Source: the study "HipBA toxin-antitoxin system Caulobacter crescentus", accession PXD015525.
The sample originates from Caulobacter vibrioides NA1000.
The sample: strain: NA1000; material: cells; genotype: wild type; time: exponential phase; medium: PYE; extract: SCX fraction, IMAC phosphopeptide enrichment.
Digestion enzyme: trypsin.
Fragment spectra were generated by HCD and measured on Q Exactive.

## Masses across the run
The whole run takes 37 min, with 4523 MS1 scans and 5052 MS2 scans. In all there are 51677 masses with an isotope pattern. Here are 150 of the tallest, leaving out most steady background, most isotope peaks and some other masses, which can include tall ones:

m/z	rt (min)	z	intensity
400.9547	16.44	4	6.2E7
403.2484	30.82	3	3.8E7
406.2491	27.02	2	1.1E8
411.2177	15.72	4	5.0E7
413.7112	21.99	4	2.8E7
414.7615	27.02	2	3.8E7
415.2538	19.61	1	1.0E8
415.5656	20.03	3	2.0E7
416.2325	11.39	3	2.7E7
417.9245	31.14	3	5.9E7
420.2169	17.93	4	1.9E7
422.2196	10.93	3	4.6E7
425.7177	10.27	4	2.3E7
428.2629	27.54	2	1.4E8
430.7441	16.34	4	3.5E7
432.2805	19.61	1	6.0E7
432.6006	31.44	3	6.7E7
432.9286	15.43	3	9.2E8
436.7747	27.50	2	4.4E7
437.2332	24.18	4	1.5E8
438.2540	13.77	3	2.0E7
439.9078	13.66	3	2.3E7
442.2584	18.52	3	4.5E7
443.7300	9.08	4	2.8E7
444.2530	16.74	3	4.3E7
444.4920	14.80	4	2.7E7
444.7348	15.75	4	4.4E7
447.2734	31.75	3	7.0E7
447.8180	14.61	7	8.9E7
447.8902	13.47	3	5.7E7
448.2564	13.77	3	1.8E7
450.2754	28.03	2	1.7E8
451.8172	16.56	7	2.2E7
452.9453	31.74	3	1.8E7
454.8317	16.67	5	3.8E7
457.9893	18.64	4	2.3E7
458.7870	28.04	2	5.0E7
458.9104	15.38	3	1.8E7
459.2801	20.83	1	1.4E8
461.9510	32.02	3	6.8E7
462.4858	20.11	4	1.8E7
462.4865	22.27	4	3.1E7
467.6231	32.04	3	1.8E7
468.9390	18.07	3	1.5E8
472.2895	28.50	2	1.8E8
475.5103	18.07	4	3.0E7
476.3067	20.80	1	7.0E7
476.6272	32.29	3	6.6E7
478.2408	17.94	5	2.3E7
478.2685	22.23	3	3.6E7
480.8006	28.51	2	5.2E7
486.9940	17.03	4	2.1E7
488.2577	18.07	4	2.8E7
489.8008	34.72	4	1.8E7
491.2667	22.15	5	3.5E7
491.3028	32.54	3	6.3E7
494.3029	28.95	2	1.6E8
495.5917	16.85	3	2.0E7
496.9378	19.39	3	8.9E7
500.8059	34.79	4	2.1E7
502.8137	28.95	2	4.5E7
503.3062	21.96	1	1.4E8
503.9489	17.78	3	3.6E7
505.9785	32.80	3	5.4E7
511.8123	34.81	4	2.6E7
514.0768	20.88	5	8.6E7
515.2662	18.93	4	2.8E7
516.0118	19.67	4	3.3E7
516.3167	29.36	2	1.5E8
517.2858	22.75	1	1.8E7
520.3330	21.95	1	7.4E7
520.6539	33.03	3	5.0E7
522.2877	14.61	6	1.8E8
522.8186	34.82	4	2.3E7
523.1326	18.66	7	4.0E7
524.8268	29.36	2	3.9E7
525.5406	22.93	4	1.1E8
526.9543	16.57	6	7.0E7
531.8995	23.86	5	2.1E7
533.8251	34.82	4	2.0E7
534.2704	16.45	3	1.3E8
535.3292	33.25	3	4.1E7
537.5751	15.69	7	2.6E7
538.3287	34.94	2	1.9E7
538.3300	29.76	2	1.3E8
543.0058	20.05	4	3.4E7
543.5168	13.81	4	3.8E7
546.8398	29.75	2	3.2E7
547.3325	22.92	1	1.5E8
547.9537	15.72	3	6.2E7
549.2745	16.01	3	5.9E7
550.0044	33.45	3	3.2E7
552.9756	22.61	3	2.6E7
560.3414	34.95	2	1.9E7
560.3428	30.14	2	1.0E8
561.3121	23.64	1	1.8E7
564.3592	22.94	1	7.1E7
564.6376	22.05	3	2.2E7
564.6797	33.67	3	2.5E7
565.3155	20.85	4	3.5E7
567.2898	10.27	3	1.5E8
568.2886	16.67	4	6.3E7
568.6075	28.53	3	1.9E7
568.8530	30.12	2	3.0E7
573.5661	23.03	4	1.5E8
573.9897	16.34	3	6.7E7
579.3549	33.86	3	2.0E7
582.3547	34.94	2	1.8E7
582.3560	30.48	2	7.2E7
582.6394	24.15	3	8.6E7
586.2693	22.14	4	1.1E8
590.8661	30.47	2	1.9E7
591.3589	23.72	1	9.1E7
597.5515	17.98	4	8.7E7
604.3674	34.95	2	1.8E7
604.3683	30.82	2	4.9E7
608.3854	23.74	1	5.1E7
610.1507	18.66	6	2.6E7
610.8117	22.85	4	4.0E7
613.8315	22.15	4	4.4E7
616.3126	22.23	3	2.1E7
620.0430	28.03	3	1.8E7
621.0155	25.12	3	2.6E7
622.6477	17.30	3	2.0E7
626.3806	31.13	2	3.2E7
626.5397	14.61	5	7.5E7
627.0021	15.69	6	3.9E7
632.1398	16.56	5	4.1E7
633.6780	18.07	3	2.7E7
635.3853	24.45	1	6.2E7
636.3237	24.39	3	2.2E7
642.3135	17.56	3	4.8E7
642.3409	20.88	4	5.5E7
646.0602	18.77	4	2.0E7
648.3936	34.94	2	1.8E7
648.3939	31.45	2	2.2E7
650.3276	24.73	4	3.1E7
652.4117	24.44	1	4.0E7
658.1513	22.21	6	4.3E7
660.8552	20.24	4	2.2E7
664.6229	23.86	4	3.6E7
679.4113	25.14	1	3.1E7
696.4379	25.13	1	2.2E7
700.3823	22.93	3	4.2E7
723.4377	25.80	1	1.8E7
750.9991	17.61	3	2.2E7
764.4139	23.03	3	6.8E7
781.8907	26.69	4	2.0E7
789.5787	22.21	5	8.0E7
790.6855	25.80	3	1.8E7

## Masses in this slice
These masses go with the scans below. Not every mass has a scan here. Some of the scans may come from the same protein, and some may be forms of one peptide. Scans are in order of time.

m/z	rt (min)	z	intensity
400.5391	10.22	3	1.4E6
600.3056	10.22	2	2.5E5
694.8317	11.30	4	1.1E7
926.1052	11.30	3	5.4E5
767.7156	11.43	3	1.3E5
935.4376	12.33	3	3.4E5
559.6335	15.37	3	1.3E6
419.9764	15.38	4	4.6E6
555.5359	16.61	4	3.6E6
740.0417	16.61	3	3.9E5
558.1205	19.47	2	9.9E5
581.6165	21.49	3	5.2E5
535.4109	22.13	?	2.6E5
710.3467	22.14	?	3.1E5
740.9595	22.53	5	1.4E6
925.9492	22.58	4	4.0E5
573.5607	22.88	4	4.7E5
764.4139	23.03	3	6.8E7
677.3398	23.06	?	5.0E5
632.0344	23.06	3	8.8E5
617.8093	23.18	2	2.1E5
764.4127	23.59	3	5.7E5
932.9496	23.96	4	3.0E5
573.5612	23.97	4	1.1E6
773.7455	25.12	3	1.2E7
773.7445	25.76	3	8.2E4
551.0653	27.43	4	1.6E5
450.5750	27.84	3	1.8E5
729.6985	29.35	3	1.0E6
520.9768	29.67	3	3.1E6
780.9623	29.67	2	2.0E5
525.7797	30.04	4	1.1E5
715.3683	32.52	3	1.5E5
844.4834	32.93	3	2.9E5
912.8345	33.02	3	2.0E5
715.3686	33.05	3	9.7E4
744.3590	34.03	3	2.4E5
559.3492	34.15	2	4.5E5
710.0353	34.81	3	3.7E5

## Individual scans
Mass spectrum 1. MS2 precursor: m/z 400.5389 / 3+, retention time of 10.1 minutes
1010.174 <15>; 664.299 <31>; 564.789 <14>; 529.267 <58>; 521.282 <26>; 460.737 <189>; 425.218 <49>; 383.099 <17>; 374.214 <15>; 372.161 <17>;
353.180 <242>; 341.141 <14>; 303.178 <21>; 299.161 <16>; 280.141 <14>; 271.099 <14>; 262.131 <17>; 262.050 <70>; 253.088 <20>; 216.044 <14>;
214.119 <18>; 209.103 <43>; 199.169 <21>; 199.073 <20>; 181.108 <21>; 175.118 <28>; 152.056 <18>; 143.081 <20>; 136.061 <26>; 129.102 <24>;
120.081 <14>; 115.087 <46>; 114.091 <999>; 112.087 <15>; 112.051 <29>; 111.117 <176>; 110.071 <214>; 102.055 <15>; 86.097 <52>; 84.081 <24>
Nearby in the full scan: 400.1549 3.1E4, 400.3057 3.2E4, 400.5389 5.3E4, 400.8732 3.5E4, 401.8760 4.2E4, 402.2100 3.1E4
Rank 1: AAHAGRDFAAGR (high)
From: Carboxypeptidase G2 (CCNA_01677, A0A0H3C8N3)
Matched peaks: 110.071 = Imm-H, 112.087 = Imm-R-NH3, 115.087 = a2, 120.081 = Imm-F, 143.081 = b2, 175.118 = y1, 262.131 = b3-H2O, 280.141 = b3, 303.178 = y3, 353.180 = y10+++, 374.214 = y4, 425.218 = y8++, 460.737 = y9++, 521.282 = y5, 529.267 = y10++, 564.789 = y11++

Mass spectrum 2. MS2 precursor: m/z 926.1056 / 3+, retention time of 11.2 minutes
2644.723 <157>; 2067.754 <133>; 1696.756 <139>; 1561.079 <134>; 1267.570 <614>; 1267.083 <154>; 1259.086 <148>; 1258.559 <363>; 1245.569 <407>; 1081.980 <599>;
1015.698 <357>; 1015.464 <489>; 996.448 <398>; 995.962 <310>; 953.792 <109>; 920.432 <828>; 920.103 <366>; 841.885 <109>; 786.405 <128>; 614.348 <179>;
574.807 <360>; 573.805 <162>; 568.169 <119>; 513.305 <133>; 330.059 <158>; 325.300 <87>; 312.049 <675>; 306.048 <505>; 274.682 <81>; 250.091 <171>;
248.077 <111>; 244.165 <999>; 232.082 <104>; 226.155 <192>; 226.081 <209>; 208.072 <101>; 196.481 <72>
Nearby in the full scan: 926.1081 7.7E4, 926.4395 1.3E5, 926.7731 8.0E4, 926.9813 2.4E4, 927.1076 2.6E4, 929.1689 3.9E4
Rank 1: GQRRPGQPGQQGQQQEDDGDTPATPK (low)
From: DegP/HtrA-family serine protease (CCNA_02846, A0A0H3CA51), if the peptide is right
Matched peaks: 226.155 = y2-H2O, 244.165 = y2, 513.305 = y5, 614.348 = y6, 786.405 = y8, 920.103 = precursor-H2O+++, 920.432 = precursor-NH3+++, 995.962 = b18++, 1015.464 = b19-H2O++, 1081.980 = b20++, 1258.559 = b24-NH3++, 1267.083 = b24++, 1696.756 = y16-H2O

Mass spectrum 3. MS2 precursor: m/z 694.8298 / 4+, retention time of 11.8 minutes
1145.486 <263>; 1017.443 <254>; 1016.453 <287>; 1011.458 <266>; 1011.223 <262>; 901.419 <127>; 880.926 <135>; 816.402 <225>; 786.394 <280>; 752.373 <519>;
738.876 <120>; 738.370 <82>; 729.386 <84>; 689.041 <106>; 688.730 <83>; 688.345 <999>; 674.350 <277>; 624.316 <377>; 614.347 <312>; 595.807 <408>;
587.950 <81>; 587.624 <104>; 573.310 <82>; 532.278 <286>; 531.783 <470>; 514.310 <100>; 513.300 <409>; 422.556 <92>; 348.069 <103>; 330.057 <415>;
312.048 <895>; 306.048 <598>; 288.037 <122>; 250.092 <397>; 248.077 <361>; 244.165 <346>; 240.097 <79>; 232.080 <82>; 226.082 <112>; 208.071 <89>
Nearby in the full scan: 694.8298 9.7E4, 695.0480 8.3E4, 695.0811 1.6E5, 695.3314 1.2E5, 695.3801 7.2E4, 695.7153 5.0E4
Rank 1: GQRRPGQPGQQGQQQEDDGDTPATPK (high)
From: DegP/HtrA-family serine protease (CCNA_02846, A0A0H3CA51)
Matched peaks: 244.165 = y2, 513.300 = y5, 531.783 = b10++, 587.624 = b16+++, 595.807 = b11++, 614.347 = y6, 624.316 = b12++, 688.345 = b13++, 752.373 = b14++, 786.394 = y8, 816.402 = b15++, 880.926 = b16++, 901.419 = y9, 1016.453 = y10, 1145.486 = y11

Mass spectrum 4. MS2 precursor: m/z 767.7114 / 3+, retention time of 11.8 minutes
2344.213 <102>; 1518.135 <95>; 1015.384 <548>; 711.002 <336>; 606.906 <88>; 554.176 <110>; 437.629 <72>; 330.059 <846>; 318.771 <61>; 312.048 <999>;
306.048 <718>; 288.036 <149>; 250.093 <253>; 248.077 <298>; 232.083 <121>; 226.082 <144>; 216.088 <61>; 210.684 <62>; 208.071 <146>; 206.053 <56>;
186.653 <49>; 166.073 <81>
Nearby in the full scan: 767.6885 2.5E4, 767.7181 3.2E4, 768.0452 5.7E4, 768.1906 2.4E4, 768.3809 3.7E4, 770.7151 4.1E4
Rank 1: unidentified

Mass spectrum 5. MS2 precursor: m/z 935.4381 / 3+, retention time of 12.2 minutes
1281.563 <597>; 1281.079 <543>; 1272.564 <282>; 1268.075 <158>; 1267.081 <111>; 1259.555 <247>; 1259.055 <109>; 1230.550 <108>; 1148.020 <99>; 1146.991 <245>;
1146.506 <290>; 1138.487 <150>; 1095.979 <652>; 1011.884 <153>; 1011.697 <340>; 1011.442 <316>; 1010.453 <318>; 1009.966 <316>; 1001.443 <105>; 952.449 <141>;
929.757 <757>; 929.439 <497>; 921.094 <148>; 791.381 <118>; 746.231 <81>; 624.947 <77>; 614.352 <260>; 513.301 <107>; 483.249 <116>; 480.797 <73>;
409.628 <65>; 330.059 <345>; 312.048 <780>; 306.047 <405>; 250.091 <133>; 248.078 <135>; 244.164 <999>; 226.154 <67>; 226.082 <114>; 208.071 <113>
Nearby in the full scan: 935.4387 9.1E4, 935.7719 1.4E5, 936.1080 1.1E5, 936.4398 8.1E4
Rank 1: unknown

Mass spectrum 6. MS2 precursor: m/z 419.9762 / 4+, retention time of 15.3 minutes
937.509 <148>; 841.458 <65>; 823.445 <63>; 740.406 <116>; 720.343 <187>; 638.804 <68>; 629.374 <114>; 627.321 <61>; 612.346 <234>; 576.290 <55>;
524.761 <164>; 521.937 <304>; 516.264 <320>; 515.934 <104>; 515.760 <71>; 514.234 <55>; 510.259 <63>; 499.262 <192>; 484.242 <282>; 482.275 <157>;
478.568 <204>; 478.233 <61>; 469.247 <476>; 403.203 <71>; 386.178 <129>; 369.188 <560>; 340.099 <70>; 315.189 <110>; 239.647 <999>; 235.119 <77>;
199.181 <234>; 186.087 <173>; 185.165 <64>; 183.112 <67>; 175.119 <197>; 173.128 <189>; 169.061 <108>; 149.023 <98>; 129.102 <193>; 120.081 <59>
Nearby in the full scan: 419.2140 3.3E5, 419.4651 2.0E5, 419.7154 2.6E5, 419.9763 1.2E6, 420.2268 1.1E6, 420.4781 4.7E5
Rank 1: LIRNDQTVGSDFRR (high)
From: Uncharacterized protein (CCNA_03557, A0A0H3CBW5)
Matched peaks: 120.081 = Imm-F, 175.119 = y1, 199.181 = a2, 239.647 = y3++, 369.188 = y6++, 386.178 = RND internal, 469.247 = y8++, 484.242 = y12+++, 499.262 = IRND internal, 514.234 = RNDQ internal, 521.937 = y13+++, 524.761 = y9-NH3++, 576.290 = y4-NH3, 612.346 = b5, 638.804 = y11-H2O++, 720.343 = y6-NH3, 740.406 = b6, 823.445 = b7-H2O, 841.458 = b7

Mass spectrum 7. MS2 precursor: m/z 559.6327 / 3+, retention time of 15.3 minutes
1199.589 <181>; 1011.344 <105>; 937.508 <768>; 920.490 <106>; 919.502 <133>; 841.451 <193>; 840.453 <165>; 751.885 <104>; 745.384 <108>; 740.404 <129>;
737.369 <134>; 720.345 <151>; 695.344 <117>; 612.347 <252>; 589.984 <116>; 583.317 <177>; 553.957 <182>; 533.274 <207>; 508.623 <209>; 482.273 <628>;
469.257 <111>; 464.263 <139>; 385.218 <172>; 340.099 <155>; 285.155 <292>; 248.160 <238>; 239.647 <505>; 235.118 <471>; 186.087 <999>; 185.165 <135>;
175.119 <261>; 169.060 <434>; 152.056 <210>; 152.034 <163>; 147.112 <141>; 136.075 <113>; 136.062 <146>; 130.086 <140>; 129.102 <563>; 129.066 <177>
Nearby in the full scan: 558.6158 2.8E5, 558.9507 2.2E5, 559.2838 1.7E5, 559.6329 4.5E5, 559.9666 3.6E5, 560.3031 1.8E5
Same neutral mass as scan 6, at another charge and at about the same time. Recurring here: scan 6's b5, b6, b7, y1 and y3++.
Rank 1: LIRNDQTVGSDFRR (fairly high)
From: Uncharacterized protein (CCNA_03557, A0A0H3CBW5)
Matched peaks: 175.119 = y1, 239.647 = y3++, 533.274 = y9++, 553.957 = precursor-NH3+++, 612.347 = b5, 720.345 = y6-NH3, 737.369 = y6, 740.404 = b6, 751.885 = b13++, 841.451 = b7, 1199.589 = b11

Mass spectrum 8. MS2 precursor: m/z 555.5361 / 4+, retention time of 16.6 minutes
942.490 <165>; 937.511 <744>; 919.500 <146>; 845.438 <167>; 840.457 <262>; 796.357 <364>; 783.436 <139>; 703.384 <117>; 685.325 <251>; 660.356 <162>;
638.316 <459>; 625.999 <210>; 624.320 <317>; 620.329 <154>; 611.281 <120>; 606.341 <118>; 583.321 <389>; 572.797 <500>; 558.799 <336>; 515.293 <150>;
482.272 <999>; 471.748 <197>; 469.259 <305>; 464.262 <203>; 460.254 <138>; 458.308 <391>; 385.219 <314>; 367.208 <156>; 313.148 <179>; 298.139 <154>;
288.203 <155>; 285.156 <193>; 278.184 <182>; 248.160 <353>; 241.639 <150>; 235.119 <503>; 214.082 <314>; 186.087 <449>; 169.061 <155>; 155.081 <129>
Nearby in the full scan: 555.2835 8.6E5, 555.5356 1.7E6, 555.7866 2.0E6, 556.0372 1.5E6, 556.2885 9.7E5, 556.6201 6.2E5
Rank 1: YSRRPGTPASAMPGQVDEAVK as its M+2 isotope (low)
From: tRNA-2-methylthio-N(6)-dimethylallyladenosine synthase (miaB, A0A0H3C5U7), if the peptide is right
Matched peaks: 471.748 = y9++, 572.797 = b11++, 638.316 = b12++, 660.356 = b5, 845.438 = y8, 942.490 = y9

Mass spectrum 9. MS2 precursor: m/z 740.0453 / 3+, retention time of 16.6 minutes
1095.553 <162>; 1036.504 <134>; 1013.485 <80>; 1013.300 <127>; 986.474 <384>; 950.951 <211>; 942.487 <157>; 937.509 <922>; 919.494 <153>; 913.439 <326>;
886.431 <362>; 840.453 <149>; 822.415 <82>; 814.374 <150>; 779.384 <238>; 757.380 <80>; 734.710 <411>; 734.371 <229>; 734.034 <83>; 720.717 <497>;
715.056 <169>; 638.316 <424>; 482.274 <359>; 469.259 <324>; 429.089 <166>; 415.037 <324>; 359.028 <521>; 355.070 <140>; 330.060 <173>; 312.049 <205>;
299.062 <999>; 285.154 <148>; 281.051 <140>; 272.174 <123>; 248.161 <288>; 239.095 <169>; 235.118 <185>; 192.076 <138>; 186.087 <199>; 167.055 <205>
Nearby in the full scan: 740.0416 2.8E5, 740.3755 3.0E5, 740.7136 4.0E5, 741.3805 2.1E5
Rank 1: YSRRPGTPASAMPGQVDEAVK as its M+1 isotope (medium)
From: tRNA-2-methylthio-N(6)-dimethylallyladenosine synthase (miaB, A0A0H3C5U7), if the peptide is right
Matched peaks: 638.316 = b12++, 734.034 = precursor-NH3+++, 734.371 = precursor-NH3+++ isotope, 734.710 = precursor-NH3+++ 2nd isotope, 779.384 = b15++, 886.431 = b17++, 942.487 = y9, 950.951 = b18++, 986.474 = b19++

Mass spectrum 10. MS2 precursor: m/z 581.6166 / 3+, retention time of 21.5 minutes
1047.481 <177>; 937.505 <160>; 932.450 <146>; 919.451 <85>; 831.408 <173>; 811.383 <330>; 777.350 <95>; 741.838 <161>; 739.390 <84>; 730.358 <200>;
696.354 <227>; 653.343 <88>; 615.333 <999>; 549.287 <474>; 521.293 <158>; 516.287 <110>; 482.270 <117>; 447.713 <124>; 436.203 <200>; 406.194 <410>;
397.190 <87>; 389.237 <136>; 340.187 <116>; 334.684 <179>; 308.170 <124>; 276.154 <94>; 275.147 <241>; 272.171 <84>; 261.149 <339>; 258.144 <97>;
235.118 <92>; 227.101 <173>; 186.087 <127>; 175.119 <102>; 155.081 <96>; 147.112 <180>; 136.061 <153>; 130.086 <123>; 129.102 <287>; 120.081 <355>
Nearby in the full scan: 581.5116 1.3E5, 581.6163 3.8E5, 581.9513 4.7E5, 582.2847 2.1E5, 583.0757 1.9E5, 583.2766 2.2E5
Rank 1: [Formyl]-HRNLFDTTDPEIEK (fairly high)
From: Metal-dependent hydrolase (CCNA_01406, A0A0H3C6G1)
Matched peaks: 120.081 = Imm-F, 129.102 = y1-H2O, 130.086 = y1-NH3, 147.112 = y1, 227.101 = PE internal, 258.144 = y2-H2O, 275.147 = b4++, 276.154 = y2, 308.170 = y5++, 340.187 = PEI internal, 389.237 = y3, 397.190 = b6-H2O++, 406.194 = b6++, 436.203 = b3, 447.713 = b7-H2O++, 521.293 = a4, 549.287 = b4, 615.333 = y5, 696.354 = b5, 730.358 = y6, 811.383 = b6, 831.408 = y7, 932.450 = y8, 1047.481 = y9

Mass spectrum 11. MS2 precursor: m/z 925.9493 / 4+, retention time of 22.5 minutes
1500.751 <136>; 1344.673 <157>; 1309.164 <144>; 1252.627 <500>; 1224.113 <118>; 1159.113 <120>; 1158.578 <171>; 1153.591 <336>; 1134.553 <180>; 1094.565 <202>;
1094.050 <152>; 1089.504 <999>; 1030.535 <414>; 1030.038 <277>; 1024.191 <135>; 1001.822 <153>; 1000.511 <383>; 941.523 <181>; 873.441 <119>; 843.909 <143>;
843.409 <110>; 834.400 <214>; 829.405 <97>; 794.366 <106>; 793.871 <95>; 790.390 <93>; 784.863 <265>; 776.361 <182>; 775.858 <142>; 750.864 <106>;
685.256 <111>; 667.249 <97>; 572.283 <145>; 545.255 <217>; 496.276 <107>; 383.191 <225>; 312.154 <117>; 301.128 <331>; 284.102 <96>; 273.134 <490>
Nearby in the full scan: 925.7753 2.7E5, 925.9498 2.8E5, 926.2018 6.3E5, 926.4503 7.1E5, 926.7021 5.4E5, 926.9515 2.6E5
Rank 1: NWNDTAPDVAIGMEGAPGHQASSLKPDGALKPQGDR (fairly high)
From: Phosphoesterase (CCNA_01190, A0A0H3C7I9)
Matched peaks: 273.134 = a2, 284.102 = b2-NH3, 301.128 = b2, 312.154 = PDV internal, 383.191 = APDV internal, 496.276 = PDVAI internal, 572.283 = y5, 685.256 = b6-NH3, 941.523 = y9, 1000.511 = y30+++, 1024.191 = y31+++, 1030.038 = y20++, 1030.535 = y20++ isotope, 1094.050 = y22++, 1153.591 = y11, 1158.578 = y23++, 1224.113 = y24++, 1252.627 = y25++, 1309.164 = y26++, 1344.673 = y27++

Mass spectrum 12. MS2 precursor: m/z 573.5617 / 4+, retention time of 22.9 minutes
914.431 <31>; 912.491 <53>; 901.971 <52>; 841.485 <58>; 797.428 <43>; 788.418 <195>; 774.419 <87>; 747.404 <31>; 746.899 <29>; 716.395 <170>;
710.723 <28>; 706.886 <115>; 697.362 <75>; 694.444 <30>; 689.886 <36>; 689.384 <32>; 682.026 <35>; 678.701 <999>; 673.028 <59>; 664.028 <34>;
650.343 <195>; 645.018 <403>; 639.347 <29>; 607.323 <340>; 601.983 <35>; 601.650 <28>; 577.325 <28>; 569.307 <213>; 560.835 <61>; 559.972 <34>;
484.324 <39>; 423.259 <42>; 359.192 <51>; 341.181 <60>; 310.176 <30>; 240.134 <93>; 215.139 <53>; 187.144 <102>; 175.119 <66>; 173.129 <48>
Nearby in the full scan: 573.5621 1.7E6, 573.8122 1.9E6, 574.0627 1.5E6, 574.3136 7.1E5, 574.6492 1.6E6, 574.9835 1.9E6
Rank 1: GSITINGRDQEVYFARPVLR (high)
From: Small ribosomal subunit protein uS9 (rpsI, B8H554)
Matched peaks: 175.119 = y1, 187.144 = IT-CO internal, 215.139 = IT internal, 240.134 = b3-H2O, 341.181 = b4-H2O, 359.192 = b4, 484.324 = y4, 560.835 = y9++, 569.307 = y14+++, 607.323 = y15+++, 645.018 = y16+++, 678.701 = y17+++, 689.384 = y11++, 689.886 = y11++ isotope, 716.395 = y18+++, 746.899 = y12++, 747.404 = y12++ isotope, 901.971 = y15-NH3++

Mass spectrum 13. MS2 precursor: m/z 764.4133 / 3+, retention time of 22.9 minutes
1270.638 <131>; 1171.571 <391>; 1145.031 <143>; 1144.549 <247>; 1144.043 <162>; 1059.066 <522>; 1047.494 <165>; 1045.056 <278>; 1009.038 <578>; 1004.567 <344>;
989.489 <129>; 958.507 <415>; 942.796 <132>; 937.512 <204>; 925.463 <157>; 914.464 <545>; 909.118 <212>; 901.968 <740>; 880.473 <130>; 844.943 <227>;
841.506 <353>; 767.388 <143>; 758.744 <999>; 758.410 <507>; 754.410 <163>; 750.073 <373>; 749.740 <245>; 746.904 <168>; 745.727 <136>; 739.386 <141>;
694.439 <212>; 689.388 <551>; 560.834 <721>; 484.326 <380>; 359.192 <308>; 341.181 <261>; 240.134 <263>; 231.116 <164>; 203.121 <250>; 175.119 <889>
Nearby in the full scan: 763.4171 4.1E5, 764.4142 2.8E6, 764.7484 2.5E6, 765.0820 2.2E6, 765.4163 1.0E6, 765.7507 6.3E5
The same neutral mass as scan 12, at another charge and at about the same time. The peaks in common include scan 12's b4, y1, y4, y9++, y11++ and y12++.
Rank 1: GSITINGRDQEVYFARPVLR (fairly high)
From: Small ribosomal subunit protein uS9 (rpsI, B8H554)
Matched peaks: 175.119 = y1, 240.134 = b3-H2O, 341.181 = b4-H2O, 359.192 = b4, 484.326 = y4, 560.834 = y9++, 689.388 = y11++, 694.439 = y6-NH3, 746.904 = y12++, 758.410 = precursor-H2O+++, 758.744 = precursor-NH3+++, 841.506 = y7-NH3, 844.943 = y14-NH3++, 901.968 = y15-NH3++, 914.464 = b9, 958.507 = y16-NH3++, 1004.567 = y8-NH3, 1009.038 = y17-NH3++, 1059.066 = b19++, 1171.571 = b11, 1270.638 = b12

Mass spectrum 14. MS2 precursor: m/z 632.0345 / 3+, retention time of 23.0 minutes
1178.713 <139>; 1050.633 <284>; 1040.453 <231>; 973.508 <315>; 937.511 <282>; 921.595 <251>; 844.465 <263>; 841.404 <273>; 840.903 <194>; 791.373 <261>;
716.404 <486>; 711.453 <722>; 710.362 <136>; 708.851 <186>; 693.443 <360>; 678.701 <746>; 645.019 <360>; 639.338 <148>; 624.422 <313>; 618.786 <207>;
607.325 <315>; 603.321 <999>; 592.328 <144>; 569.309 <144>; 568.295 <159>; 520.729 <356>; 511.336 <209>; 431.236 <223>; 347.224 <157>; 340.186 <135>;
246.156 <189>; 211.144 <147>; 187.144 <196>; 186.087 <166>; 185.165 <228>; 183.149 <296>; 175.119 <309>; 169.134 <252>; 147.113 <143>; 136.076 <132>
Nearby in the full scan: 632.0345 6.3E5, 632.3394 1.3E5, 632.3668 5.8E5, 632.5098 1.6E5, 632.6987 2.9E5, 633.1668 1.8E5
Rank 1: RVVGVLSPIEQLGGDRAK (fairly high)
From: SURF1-like protein (surF1, A0A0H3CD96)
Matched peaks: 147.113 = y1, 183.149 = PI-CO internal, 211.144 = PI internal, 340.186 = PIE internal, 347.224 = b7-H2O++, 511.336 = b5, 592.328 = y11++, 603.321 = y6, 624.422 = b6, 693.443 = b7-H2O, 711.453 = b7, 716.404 = y7, 844.465 = y8, 921.595 = b9, 973.508 = y9, 1050.633 = b10

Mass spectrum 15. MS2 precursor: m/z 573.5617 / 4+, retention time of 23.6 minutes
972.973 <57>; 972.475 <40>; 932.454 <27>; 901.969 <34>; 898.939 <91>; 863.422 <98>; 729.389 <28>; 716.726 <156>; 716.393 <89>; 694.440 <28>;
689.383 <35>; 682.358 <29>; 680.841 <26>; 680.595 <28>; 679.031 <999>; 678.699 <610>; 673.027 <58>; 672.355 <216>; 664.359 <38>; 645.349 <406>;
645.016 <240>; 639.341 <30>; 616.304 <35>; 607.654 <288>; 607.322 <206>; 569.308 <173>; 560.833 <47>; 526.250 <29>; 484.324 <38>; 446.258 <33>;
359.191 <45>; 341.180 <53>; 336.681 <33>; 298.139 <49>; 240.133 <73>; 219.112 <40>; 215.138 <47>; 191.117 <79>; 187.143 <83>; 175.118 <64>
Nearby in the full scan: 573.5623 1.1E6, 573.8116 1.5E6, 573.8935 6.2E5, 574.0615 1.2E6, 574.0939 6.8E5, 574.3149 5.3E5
Same precursor as scan 12. The peaks in common include scan 12's y4, y9++, y11++, y14+++, y15+++, y16+++, y17+++ and y18+++.
Rank 1: GSITINGRDQEVYFARPVLR (fairly high)
From: Small ribosomal subunit protein uS9 (rpsI, B8H554)
Matched peaks: 175.118 = y1, 240.133 = b3-H2O, 341.180 = b4-H2O, 359.191 = b4, 484.324 = y4, 560.833 = y9++, 569.308 = y14+++, 607.322 = y15+++, 607.654 = y15+++ isotope, 645.016 = y16+++, 645.349 = y16+++ isotope, 678.699 = y17+++, 679.031 = y17+++ isotope, 689.383 = y11++, 694.440 = y6-NH3, 716.393 = y18+++, 716.726 = y18+++ isotope, 901.969 = y15-NH3++

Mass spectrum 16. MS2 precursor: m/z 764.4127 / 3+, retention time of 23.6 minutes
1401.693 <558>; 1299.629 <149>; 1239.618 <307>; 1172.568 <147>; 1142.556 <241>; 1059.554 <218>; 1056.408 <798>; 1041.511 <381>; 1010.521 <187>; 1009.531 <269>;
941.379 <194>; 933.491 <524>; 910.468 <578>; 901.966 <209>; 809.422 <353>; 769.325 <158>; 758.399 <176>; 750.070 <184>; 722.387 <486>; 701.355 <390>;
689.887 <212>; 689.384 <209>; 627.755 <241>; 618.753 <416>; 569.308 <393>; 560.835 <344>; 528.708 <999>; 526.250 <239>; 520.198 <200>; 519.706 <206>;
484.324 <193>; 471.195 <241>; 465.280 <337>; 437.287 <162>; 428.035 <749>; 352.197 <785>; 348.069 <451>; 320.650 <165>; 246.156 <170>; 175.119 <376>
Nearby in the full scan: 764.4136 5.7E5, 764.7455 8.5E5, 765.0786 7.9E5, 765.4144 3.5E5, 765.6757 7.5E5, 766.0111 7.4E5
The same neutral mass as scan 12, at another charge. The peaks in common include that scan's y1, y4, y9++ and y11++.
Rank 1: GSITINGRDQEVYFARPVLR (fairly high)
From: Small ribosomal subunit protein uS9 (rpsI, B8H554)
Matched peaks: 175.119 = y1, 484.324 = y4, 560.835 = y9++, 689.384 = y11++, 689.887 = y11++ isotope, 901.966 = y15-NH3++

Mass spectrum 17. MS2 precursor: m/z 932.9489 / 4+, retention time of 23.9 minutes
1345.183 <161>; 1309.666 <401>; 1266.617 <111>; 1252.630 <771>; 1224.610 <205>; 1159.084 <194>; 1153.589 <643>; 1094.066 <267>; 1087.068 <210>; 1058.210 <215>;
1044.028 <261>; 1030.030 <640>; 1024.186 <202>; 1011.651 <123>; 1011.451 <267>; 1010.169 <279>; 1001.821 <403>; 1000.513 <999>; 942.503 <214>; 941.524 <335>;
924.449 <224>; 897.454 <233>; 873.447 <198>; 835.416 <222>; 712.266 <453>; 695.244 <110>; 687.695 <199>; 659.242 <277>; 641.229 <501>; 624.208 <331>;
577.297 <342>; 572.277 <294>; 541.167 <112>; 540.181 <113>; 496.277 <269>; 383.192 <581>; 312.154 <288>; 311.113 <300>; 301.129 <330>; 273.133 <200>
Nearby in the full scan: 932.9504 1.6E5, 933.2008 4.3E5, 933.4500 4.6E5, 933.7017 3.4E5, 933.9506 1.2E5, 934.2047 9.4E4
Rank 1: unknown

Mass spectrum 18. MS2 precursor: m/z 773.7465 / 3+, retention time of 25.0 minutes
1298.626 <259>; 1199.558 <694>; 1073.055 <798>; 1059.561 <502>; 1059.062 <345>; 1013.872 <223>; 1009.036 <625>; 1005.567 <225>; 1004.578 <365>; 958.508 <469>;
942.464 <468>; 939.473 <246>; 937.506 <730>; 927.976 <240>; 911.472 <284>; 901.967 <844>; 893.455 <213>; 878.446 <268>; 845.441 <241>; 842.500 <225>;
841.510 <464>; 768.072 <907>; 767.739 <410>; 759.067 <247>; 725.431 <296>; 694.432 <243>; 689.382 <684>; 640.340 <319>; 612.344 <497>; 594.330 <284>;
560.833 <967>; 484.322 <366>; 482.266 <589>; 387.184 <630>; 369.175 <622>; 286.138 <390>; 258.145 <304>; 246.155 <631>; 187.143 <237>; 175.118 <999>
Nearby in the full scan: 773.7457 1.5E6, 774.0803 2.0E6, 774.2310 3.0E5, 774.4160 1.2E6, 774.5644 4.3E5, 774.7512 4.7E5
Rank 1: [Formyl]-GSITINGRDQEVYFARPVLR (very low)
From: Small ribosomal subunit protein uS9 (rpsI, B8H554), if the peptide is right
Matched peaks: 175.118 = y1, 258.145 = a3, 286.138 = b3, 369.175 = b4-H2O, 387.184 = b4, 484.322 = y4, 560.833 = y9++, 689.382 = y11++, 694.432 = y6-NH3, 767.739 = precursor-H2O+++, 768.072 = precursor-NH3+++, 901.967 = y15-NH3++, 942.464 = b9, 958.508 = y16-NH3++, 1009.036 = y17-NH3++, 1073.055 = b19++, 1199.558 = b11, 1298.626 = b12

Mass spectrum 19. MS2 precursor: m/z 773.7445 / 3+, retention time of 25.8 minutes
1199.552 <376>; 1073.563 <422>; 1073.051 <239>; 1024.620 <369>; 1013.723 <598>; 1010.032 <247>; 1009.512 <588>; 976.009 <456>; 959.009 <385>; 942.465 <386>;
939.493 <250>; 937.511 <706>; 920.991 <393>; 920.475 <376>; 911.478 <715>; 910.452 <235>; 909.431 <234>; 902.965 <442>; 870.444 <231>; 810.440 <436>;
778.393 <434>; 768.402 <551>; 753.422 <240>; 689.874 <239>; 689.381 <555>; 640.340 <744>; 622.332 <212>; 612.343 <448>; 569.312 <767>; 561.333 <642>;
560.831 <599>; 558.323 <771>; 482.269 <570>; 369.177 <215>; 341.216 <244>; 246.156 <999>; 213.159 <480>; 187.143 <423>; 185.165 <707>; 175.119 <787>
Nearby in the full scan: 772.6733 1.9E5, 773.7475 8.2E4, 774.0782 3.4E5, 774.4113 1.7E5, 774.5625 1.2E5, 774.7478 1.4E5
Rank 1: no confident match

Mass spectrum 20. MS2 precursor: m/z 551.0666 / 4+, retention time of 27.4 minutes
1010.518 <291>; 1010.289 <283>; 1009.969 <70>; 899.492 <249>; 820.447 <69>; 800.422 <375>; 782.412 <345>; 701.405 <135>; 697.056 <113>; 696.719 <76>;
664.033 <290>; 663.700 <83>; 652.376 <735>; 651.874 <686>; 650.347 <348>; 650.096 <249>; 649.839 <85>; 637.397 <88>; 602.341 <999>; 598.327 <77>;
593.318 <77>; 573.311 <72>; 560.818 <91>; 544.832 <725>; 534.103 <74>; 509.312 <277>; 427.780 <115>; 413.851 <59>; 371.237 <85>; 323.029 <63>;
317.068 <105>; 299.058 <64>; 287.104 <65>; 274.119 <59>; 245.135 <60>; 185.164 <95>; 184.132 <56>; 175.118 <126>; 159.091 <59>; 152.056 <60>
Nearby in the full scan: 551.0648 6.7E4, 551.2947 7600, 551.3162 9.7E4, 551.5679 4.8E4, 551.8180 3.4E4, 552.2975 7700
Rank 1: LVGRGDTTVVDAYLSPILRR (high)
From: N-methylhydantoinase HyuB (CCNA_02454, A0A0H3C9T9)
Matched peaks: 175.118 = y1, 185.164 = a2, 371.237 = y6++, 427.780 = y7++, 509.312 = y8++, 544.832 = y9++, 598.327 = b6, 602.341 = y10++, 651.874 = y11++, 652.376 = y11++ isotope, 663.700 = y18+++, 696.719 = y19+++, 697.056 = y19+++ isotope, 701.405 = y12++, 782.412 = b8-H2O, 800.422 = b8, 899.492 = b9

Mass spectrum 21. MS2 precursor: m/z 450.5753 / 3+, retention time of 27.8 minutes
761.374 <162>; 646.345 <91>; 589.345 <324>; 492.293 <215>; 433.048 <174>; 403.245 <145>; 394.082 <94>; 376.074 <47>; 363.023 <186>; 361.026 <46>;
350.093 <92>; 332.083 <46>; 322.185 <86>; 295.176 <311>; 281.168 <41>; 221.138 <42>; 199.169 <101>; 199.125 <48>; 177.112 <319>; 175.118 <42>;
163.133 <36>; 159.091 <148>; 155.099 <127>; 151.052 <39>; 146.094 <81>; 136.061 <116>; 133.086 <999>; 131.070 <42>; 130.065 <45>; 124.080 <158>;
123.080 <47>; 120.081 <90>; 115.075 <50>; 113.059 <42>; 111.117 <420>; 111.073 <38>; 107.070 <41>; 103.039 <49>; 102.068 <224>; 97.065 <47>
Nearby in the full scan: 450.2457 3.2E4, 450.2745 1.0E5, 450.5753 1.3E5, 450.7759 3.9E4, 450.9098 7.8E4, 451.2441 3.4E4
Rank 1: RFVWGDPGIFR (high)
From: Metal-dependent hydrolase (CCNA_01406, A0A0H3C6G1)
Matched peaks: 120.081 = Imm-F, 159.091 = Imm-W, 175.118 = y1, 295.176 = y5++, 322.185 = y2, 403.245 = b3, 492.293 = y4, 589.345 = y5, 646.345 = b5, 761.374 = b6

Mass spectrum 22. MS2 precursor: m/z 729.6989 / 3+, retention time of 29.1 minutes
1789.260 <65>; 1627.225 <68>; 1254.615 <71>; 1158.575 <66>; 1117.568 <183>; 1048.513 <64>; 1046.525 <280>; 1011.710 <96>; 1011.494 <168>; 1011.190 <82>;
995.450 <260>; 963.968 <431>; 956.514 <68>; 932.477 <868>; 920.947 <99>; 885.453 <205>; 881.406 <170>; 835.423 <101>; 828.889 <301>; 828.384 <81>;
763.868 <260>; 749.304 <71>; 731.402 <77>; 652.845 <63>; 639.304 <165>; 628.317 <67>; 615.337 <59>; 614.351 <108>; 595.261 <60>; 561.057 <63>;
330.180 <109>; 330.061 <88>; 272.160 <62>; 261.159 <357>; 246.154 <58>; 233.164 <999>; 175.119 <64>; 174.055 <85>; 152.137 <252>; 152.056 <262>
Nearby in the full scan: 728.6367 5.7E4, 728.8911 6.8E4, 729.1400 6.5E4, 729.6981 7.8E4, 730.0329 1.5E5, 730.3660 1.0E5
Rank 1: FLSALEGQSHANPPVWFMR (high)
From: Uroporphyrinogen decarboxylase (hemE, B8GW41)
Matched peaks: 175.119 = y1, 233.164 = a2, 261.159 = b2, 272.160 = LSA internal, 330.180 = b3-H2O, 639.304 = y4, 763.868 = y13++, 828.384 = y14++, 835.423 = y6, 932.477 = y7, 963.968 = y17++, 1011.494 = y18-H2O++, 1046.525 = y8, 1117.568 = y9, 1254.615 = y10

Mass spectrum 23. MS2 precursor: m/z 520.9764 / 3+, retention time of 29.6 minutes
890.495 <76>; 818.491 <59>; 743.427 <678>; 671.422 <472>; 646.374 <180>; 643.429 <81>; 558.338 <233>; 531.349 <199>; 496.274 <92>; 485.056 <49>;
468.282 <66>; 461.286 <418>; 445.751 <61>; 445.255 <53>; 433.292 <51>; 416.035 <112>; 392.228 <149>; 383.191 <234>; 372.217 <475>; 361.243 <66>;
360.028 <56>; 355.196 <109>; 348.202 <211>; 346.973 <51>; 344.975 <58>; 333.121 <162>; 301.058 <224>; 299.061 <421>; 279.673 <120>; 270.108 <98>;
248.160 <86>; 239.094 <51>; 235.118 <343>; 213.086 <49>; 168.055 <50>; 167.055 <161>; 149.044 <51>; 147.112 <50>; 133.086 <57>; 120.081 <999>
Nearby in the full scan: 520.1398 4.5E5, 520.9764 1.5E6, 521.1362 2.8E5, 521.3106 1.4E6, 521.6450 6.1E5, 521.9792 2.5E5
Rank 1: PHILPIFPDGLITK (fairly high)
From: Methionine adenosyltransferase (metK, A0A0H3C5U2)
Matched peaks: 120.081 = Imm-F, 147.112 = y1, 213.086 = PD internal, 235.118 = b2, 248.160 = y2, 270.108 = PDG internal, 279.673 = b5++, 348.202 = b3, 361.243 = y3, 372.217 = y7++, 383.191 = PDGL internal, 433.292 = a4, 445.751 = y8++, 461.286 = b4, 496.274 = PDGLI internal, 531.349 = y5, 558.338 = b5, 643.429 = a6, 646.374 = y6, 671.422 = b6, 743.427 = y7, 818.491 = b7, 890.495 = y8

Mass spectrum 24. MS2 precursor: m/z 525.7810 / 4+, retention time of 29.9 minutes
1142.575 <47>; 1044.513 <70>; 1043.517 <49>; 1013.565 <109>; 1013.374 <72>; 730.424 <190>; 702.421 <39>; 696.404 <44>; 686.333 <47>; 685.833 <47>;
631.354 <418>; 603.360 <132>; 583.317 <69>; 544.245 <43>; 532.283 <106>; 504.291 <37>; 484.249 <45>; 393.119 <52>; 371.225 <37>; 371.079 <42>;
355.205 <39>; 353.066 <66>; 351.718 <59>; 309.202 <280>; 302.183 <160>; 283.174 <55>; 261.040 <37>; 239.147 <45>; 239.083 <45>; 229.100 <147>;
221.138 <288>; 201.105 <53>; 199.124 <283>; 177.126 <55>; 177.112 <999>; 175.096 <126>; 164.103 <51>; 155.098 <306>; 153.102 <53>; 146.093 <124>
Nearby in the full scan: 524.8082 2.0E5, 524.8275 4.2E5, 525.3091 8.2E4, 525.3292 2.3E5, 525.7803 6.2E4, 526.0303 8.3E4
Rank 1: VFREVVPMVSEMIVEHAK (high)
From: 3-oxoacyl-(Acyl-carrier-protein) synthase III (CCNA_01509, A0A0H3C9K7)
Matched peaks: 355.205 = y3, 484.249 = y4, 504.291 = a4, 532.283 = b4, 544.245 = PMVSE internal, 583.317 = y5, 603.360 = a5, 631.354 = b5, 685.833 = y12++, 686.333 = y12++ isotope, 696.404 = y6, 730.424 = b6, 1043.517 = y9, 1142.575 = y10

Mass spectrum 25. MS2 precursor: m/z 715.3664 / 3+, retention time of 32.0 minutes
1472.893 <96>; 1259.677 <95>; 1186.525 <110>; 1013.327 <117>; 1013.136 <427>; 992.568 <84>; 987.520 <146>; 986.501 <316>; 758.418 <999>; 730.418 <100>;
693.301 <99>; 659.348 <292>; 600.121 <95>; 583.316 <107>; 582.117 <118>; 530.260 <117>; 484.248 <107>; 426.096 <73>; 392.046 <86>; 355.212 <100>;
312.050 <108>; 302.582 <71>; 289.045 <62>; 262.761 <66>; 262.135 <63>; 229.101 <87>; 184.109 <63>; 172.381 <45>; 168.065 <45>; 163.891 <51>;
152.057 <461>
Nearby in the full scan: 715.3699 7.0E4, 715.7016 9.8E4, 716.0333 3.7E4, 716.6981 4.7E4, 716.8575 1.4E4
Rank 1: [Formyl]-VFREVVPMVSEM[Oxidation]IVEHAK (very low)
From: 3-oxoacyl-(Acyl-carrier-protein) synthase III (CCNA_01509, A0A0H3C9K7), if the peptide is right
Matched peaks: 229.101 = PM internal, 355.212 = y3, 484.248 = y4, 530.260 = y9++, 583.316 = y5, 659.348 = b5, 730.418 = a6, 758.418 = b6, 986.501 = b8

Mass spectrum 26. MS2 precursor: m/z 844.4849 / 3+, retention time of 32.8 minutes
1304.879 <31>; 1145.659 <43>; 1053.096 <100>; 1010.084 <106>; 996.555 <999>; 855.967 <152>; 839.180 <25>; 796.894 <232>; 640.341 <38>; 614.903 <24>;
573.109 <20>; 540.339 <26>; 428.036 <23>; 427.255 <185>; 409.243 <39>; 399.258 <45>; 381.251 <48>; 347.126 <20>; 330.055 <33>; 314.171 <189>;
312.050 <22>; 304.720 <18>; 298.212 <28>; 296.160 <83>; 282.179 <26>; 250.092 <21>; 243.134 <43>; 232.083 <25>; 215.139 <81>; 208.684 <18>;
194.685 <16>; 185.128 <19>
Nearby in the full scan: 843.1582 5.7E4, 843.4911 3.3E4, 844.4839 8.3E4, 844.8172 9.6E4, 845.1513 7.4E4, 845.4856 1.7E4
Rank 1: EIALLPALPEAARPAFAGIAGVVER (low)
From: Protein-glutamine gamma-glutamyltransferase-like C-terminal domain-containing protein (CCNA_03887, A0A0H3IA71), if the peptide is right
Matched peaks: 185.128 = IA internal, 215.139 = a2, 243.134 = b2, 282.179 = LPA internal, 296.160 = b3-H2O, 298.212 = IAL internal, 314.171 = b3, 399.258 = a4, 409.243 = b4-H2O, 427.255 = b4, 540.339 = b5, 855.967 = y17++, 996.555 = y20++, 1053.096 = y21++

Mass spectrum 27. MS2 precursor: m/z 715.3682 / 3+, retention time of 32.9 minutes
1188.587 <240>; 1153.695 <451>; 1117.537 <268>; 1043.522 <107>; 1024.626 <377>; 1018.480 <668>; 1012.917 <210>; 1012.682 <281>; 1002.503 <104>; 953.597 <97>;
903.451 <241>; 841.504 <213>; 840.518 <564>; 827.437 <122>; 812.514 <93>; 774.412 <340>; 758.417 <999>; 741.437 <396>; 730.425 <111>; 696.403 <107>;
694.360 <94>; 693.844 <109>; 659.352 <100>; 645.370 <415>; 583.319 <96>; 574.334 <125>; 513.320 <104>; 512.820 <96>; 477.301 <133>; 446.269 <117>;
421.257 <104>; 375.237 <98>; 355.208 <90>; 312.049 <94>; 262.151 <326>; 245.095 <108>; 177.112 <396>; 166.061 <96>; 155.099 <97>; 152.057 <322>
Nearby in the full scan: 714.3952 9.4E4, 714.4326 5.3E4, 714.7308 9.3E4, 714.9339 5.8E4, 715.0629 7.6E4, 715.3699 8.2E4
Compared with scan 24, the neutral mass is about 43.99 Da heavier. The peaks in common include scan 24's y3, y5, y6 and y9.
Rank 1: [Formyl]-VFREVVPM[Oxidation]VSEMIVEHAK (medium)
From: 3-oxoacyl-(Acyl-carrier-protein) synthase III (CCNA_01509, A0A0H3C9K7), if the peptide is right
Matched peaks: 355.208 = y3, 583.319 = y5, 659.352 = b5, 693.844 = y12++, 696.403 = y6, 730.425 = a6, 758.417 = b6, 827.437 = y7, 1002.503 = b8, 1043.522 = y9, 1188.587 = b10

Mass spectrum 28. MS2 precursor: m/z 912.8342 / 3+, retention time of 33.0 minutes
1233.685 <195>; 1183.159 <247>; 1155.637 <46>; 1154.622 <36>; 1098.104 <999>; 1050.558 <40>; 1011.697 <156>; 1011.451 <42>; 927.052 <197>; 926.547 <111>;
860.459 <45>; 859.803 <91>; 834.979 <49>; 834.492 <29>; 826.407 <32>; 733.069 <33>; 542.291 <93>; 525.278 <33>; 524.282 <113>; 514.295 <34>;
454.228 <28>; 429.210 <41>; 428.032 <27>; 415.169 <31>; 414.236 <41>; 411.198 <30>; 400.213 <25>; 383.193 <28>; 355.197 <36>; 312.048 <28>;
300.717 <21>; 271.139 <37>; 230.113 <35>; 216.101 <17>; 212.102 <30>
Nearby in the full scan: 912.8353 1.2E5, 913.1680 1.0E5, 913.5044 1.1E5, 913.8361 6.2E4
Rank 1: AAQTGLPMDALVLSSPAFGLSALPRPR (low)
From: Lysophospholipase L2 (CCNA_01808, A0A0H3C897), if the peptide is right
Matched peaks: 212.102 = QT-H2O internal, 230.113 = QT internal, 271.139 = b3, 411.198 = b5-H2O, 429.210 = b5, 524.282 = b6-H2O, 542.291 = b6, 834.492 = y16++, 926.547 = y18++, 927.052 = y18++ isotope, 1098.104 = y21++, 1183.159 = y23++, 1233.685 = y24++

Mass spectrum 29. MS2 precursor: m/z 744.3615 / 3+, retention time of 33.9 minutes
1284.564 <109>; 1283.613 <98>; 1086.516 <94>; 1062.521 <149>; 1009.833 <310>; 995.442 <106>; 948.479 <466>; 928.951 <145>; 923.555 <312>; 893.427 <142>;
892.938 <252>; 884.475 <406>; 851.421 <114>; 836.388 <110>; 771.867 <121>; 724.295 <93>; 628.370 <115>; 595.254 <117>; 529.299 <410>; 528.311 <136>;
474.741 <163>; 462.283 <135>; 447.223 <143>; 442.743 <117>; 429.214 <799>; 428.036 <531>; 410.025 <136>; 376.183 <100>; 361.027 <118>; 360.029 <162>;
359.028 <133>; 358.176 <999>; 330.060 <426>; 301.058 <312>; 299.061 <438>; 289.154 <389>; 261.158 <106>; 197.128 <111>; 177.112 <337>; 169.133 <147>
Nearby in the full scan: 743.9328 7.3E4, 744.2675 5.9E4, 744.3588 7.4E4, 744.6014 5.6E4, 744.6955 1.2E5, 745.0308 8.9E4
Rank 1: [Formyl]-FLSALEGQSHANPPVWFM[Oxidation]R (low)
From: Uroporphyrinogen decarboxylase (hemE, B8GW41), if the peptide is right
Matched peaks: 169.133 = PV-CO internal, 197.128 = PV internal, 261.158 = a2, 289.154 = b2, 358.176 = b3-H2O, 376.183 = b3, 429.214 = b4-H2O, 442.743 = y7-CH4SO++, 447.223 = b4, 474.741 = y7++, 771.867 = y13++, 836.388 = y14++, 851.421 = y6, 884.475 = y7-CH4SO, 892.938 = y15++, 948.479 = y7, 1062.521 = y8, 1283.613 = b12

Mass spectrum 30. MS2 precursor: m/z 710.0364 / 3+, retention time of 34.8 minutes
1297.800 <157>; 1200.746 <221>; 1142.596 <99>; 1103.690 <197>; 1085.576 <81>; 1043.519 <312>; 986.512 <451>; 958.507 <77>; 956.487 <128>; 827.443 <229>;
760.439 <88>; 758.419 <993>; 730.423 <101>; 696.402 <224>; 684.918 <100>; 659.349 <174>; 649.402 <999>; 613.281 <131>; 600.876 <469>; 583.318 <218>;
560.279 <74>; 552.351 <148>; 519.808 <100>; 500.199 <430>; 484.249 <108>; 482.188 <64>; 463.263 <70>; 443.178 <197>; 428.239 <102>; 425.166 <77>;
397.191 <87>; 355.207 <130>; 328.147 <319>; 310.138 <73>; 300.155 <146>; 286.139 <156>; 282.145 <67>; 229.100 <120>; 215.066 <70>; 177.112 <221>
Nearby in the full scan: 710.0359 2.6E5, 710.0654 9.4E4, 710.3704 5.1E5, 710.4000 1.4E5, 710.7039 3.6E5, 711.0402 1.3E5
Against scan 24, this peptide measures about 27.99 Da heavier. Recurring here: that scan's y3, y4, y5, y6, y9 and y10. Moved by the same mass: scan 24's b4 to 560.279, b5 to 659.349, b6 to 758.419.
Rank 1: [Formyl]-VFREVVPMVSEMIVEHAK (medium)
From: 3-oxoacyl-(Acyl-carrier-protein) synthase III (CCNA_01509, A0A0H3C9K7), if the peptide is right
Matched peaks: 229.100 = PM internal, 355.207 = y3, 428.239 = b7++, 484.249 = y4, 560.279 = b4, 583.318 = y5, 659.349 = b5, 696.402 = y6, 730.423 = a6, 758.419 = b6, 827.443 = y7, 956.487 = y8, 986.512 = b8, 1043.519 = y9, 1085.576 = b9, 1142.596 = y10

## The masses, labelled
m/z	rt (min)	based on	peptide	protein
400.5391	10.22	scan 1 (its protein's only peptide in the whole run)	AAHAGRDFAAGR	Carboxypeptidase G2 (A0A0H3C8N3) (rests on one peptide)
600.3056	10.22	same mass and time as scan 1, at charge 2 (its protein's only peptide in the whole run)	AAHAGRDFAAGR	Carboxypeptidase G2 (A0A0H3C8N3) (rests on one peptide)
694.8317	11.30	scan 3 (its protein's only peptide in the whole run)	GQRRPGQPGQQGQQQEDDGDTPATPK	DegP/HtrA-family serine protease (A0A0H3CA51) (rests on one peptide)
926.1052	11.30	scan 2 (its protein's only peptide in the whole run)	GQRRPGQPGQQGQQQEDDGDTPATPK (uncertain)	DegP/HtrA-family serine protease (A0A0H3CA51), if the peptide is right (rests on one peptide)
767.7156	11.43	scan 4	no label	-
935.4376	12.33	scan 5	no label	-
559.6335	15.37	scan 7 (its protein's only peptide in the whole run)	LIRNDQTVGSDFRR	Uncharacterized protein (A0A0H3CBW5) (rests on one peptide)
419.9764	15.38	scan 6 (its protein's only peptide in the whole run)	LIRNDQTVGSDFRR	Uncharacterized protein (A0A0H3CBW5) (rests on one peptide)
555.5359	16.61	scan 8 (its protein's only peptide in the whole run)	YSRRPGTPASAMPGQVDEAVK as its M+2 isotope (uncertain)	miaB, if the peptide is right (rests on one peptide)
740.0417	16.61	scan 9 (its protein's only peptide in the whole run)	YSRRPGTPASAMPGQVDEAVK as its M+1 isotope (uncertain)	miaB, if the peptide is right (rests on one peptide)
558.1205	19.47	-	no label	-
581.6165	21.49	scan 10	[Formyl]-HRNLFDTTDPEIEK	Metal-dependent hydrolase (A0A0H3C6G1)
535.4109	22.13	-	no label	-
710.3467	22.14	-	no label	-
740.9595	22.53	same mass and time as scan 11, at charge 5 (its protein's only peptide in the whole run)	NWNDTAPDVAIGMEGAPGHQASSLKPDGALKPQGDR	Phosphoesterase (A0A0H3C7I9) (rests on one peptide)
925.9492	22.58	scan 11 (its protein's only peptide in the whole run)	NWNDTAPDVAIGMEGAPGHQASSLKPDGALKPQGDR	Phosphoesterase (A0A0H3C7I9) (rests on one peptide)
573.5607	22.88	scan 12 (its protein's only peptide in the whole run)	GSITINGRDQEVYFARPVLR	rpsI (rests on one peptide)
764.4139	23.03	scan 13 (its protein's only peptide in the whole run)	GSITINGRDQEVYFARPVLR	rpsI (rests on one peptide)
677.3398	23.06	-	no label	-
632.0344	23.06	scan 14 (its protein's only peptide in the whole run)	RVVGVLSPIEQLGGDRAK	surF1 (rests on one peptide)
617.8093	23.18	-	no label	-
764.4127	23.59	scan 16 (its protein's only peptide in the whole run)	GSITINGRDQEVYFARPVLR	rpsI (rests on one peptide)
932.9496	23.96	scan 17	no label	-
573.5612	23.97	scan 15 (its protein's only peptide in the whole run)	GSITINGRDQEVYFARPVLR	rpsI (rests on one peptide)
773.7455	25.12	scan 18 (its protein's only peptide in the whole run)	[Formyl]-GSITINGRDQEVYFARPVLR (only a guess)	rpsI, if the peptide is right (rests on one peptide)
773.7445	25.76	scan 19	no label	-
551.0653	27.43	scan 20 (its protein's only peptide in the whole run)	LVGRGDTTVVDAYLSPILRR	N-methylhydantoinase HyuB (A0A0H3C9T9) (rests on one peptide)
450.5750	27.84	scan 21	RFVWGDPGIFR	Metal-dependent hydrolase (A0A0H3C6G1)
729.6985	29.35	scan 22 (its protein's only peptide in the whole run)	FLSALEGQSHANPPVWFMR	hemE (rests on one peptide)
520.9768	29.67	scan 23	PHILPIFPDGLITK	metK
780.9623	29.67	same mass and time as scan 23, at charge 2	PHILPIFPDGLITK	metK
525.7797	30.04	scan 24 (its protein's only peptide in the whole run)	VFREVVPMVSEMIVEHAK	3-oxoacyl-(Acyl-carrier-protein) synthase III (A0A0H3C9K7) (rests on one peptide)
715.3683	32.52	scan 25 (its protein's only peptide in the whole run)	[Formyl]-VFREVVPMVSEM[Oxidation]IVEHAK (only a guess)	3-oxoacyl-(Acyl-carrier-protein) synthase III (A0A0H3C9K7), if the peptide is right (rests on one peptide)
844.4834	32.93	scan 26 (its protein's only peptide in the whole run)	EIALLPALPEAARPAFAGIAGVVER (uncertain)	Protein-glutamine gamma-glutamyltransferase-like C-terminal domain-containing protein (A0A0H3IA71), if the peptide is right (rests on one peptide)
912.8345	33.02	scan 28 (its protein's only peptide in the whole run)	AAQTGLPMDALVLSSPAFGLSALPRPR (uncertain)	Lysophospholipase L2 (A0A0H3C897), if the peptide is right (rests on one peptide)
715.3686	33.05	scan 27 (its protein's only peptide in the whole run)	[Formyl]-VFREVVPM[Oxidation]VSEMIVEHAK (uncertain)	3-oxoacyl-(Acyl-carrier-protein) synthase III (A0A0H3C9K7), if the peptide is right (rests on one peptide)
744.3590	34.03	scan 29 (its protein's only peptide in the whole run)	[Formyl]-FLSALEGQSHANPPVWFM[Oxidation]R (only a guess)	hemE, if the peptide is right (rests on one peptide)
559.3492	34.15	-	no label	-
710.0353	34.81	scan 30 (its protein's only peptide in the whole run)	[Formyl]-VFREVVPMVSEMIVEHAK (uncertain)	3-oxoacyl-(Acyl-carrier-protein) synthase III (A0A0H3C9K7), if the peptide is right (rests on one peptide)

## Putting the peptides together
- Scans 10 and 21: 2 peptides of Metal-dependent hydrolase (CCNA_01406, A0A0H3C6G1). These scans cover residues 148-161 and 236-246 of its 285 residues.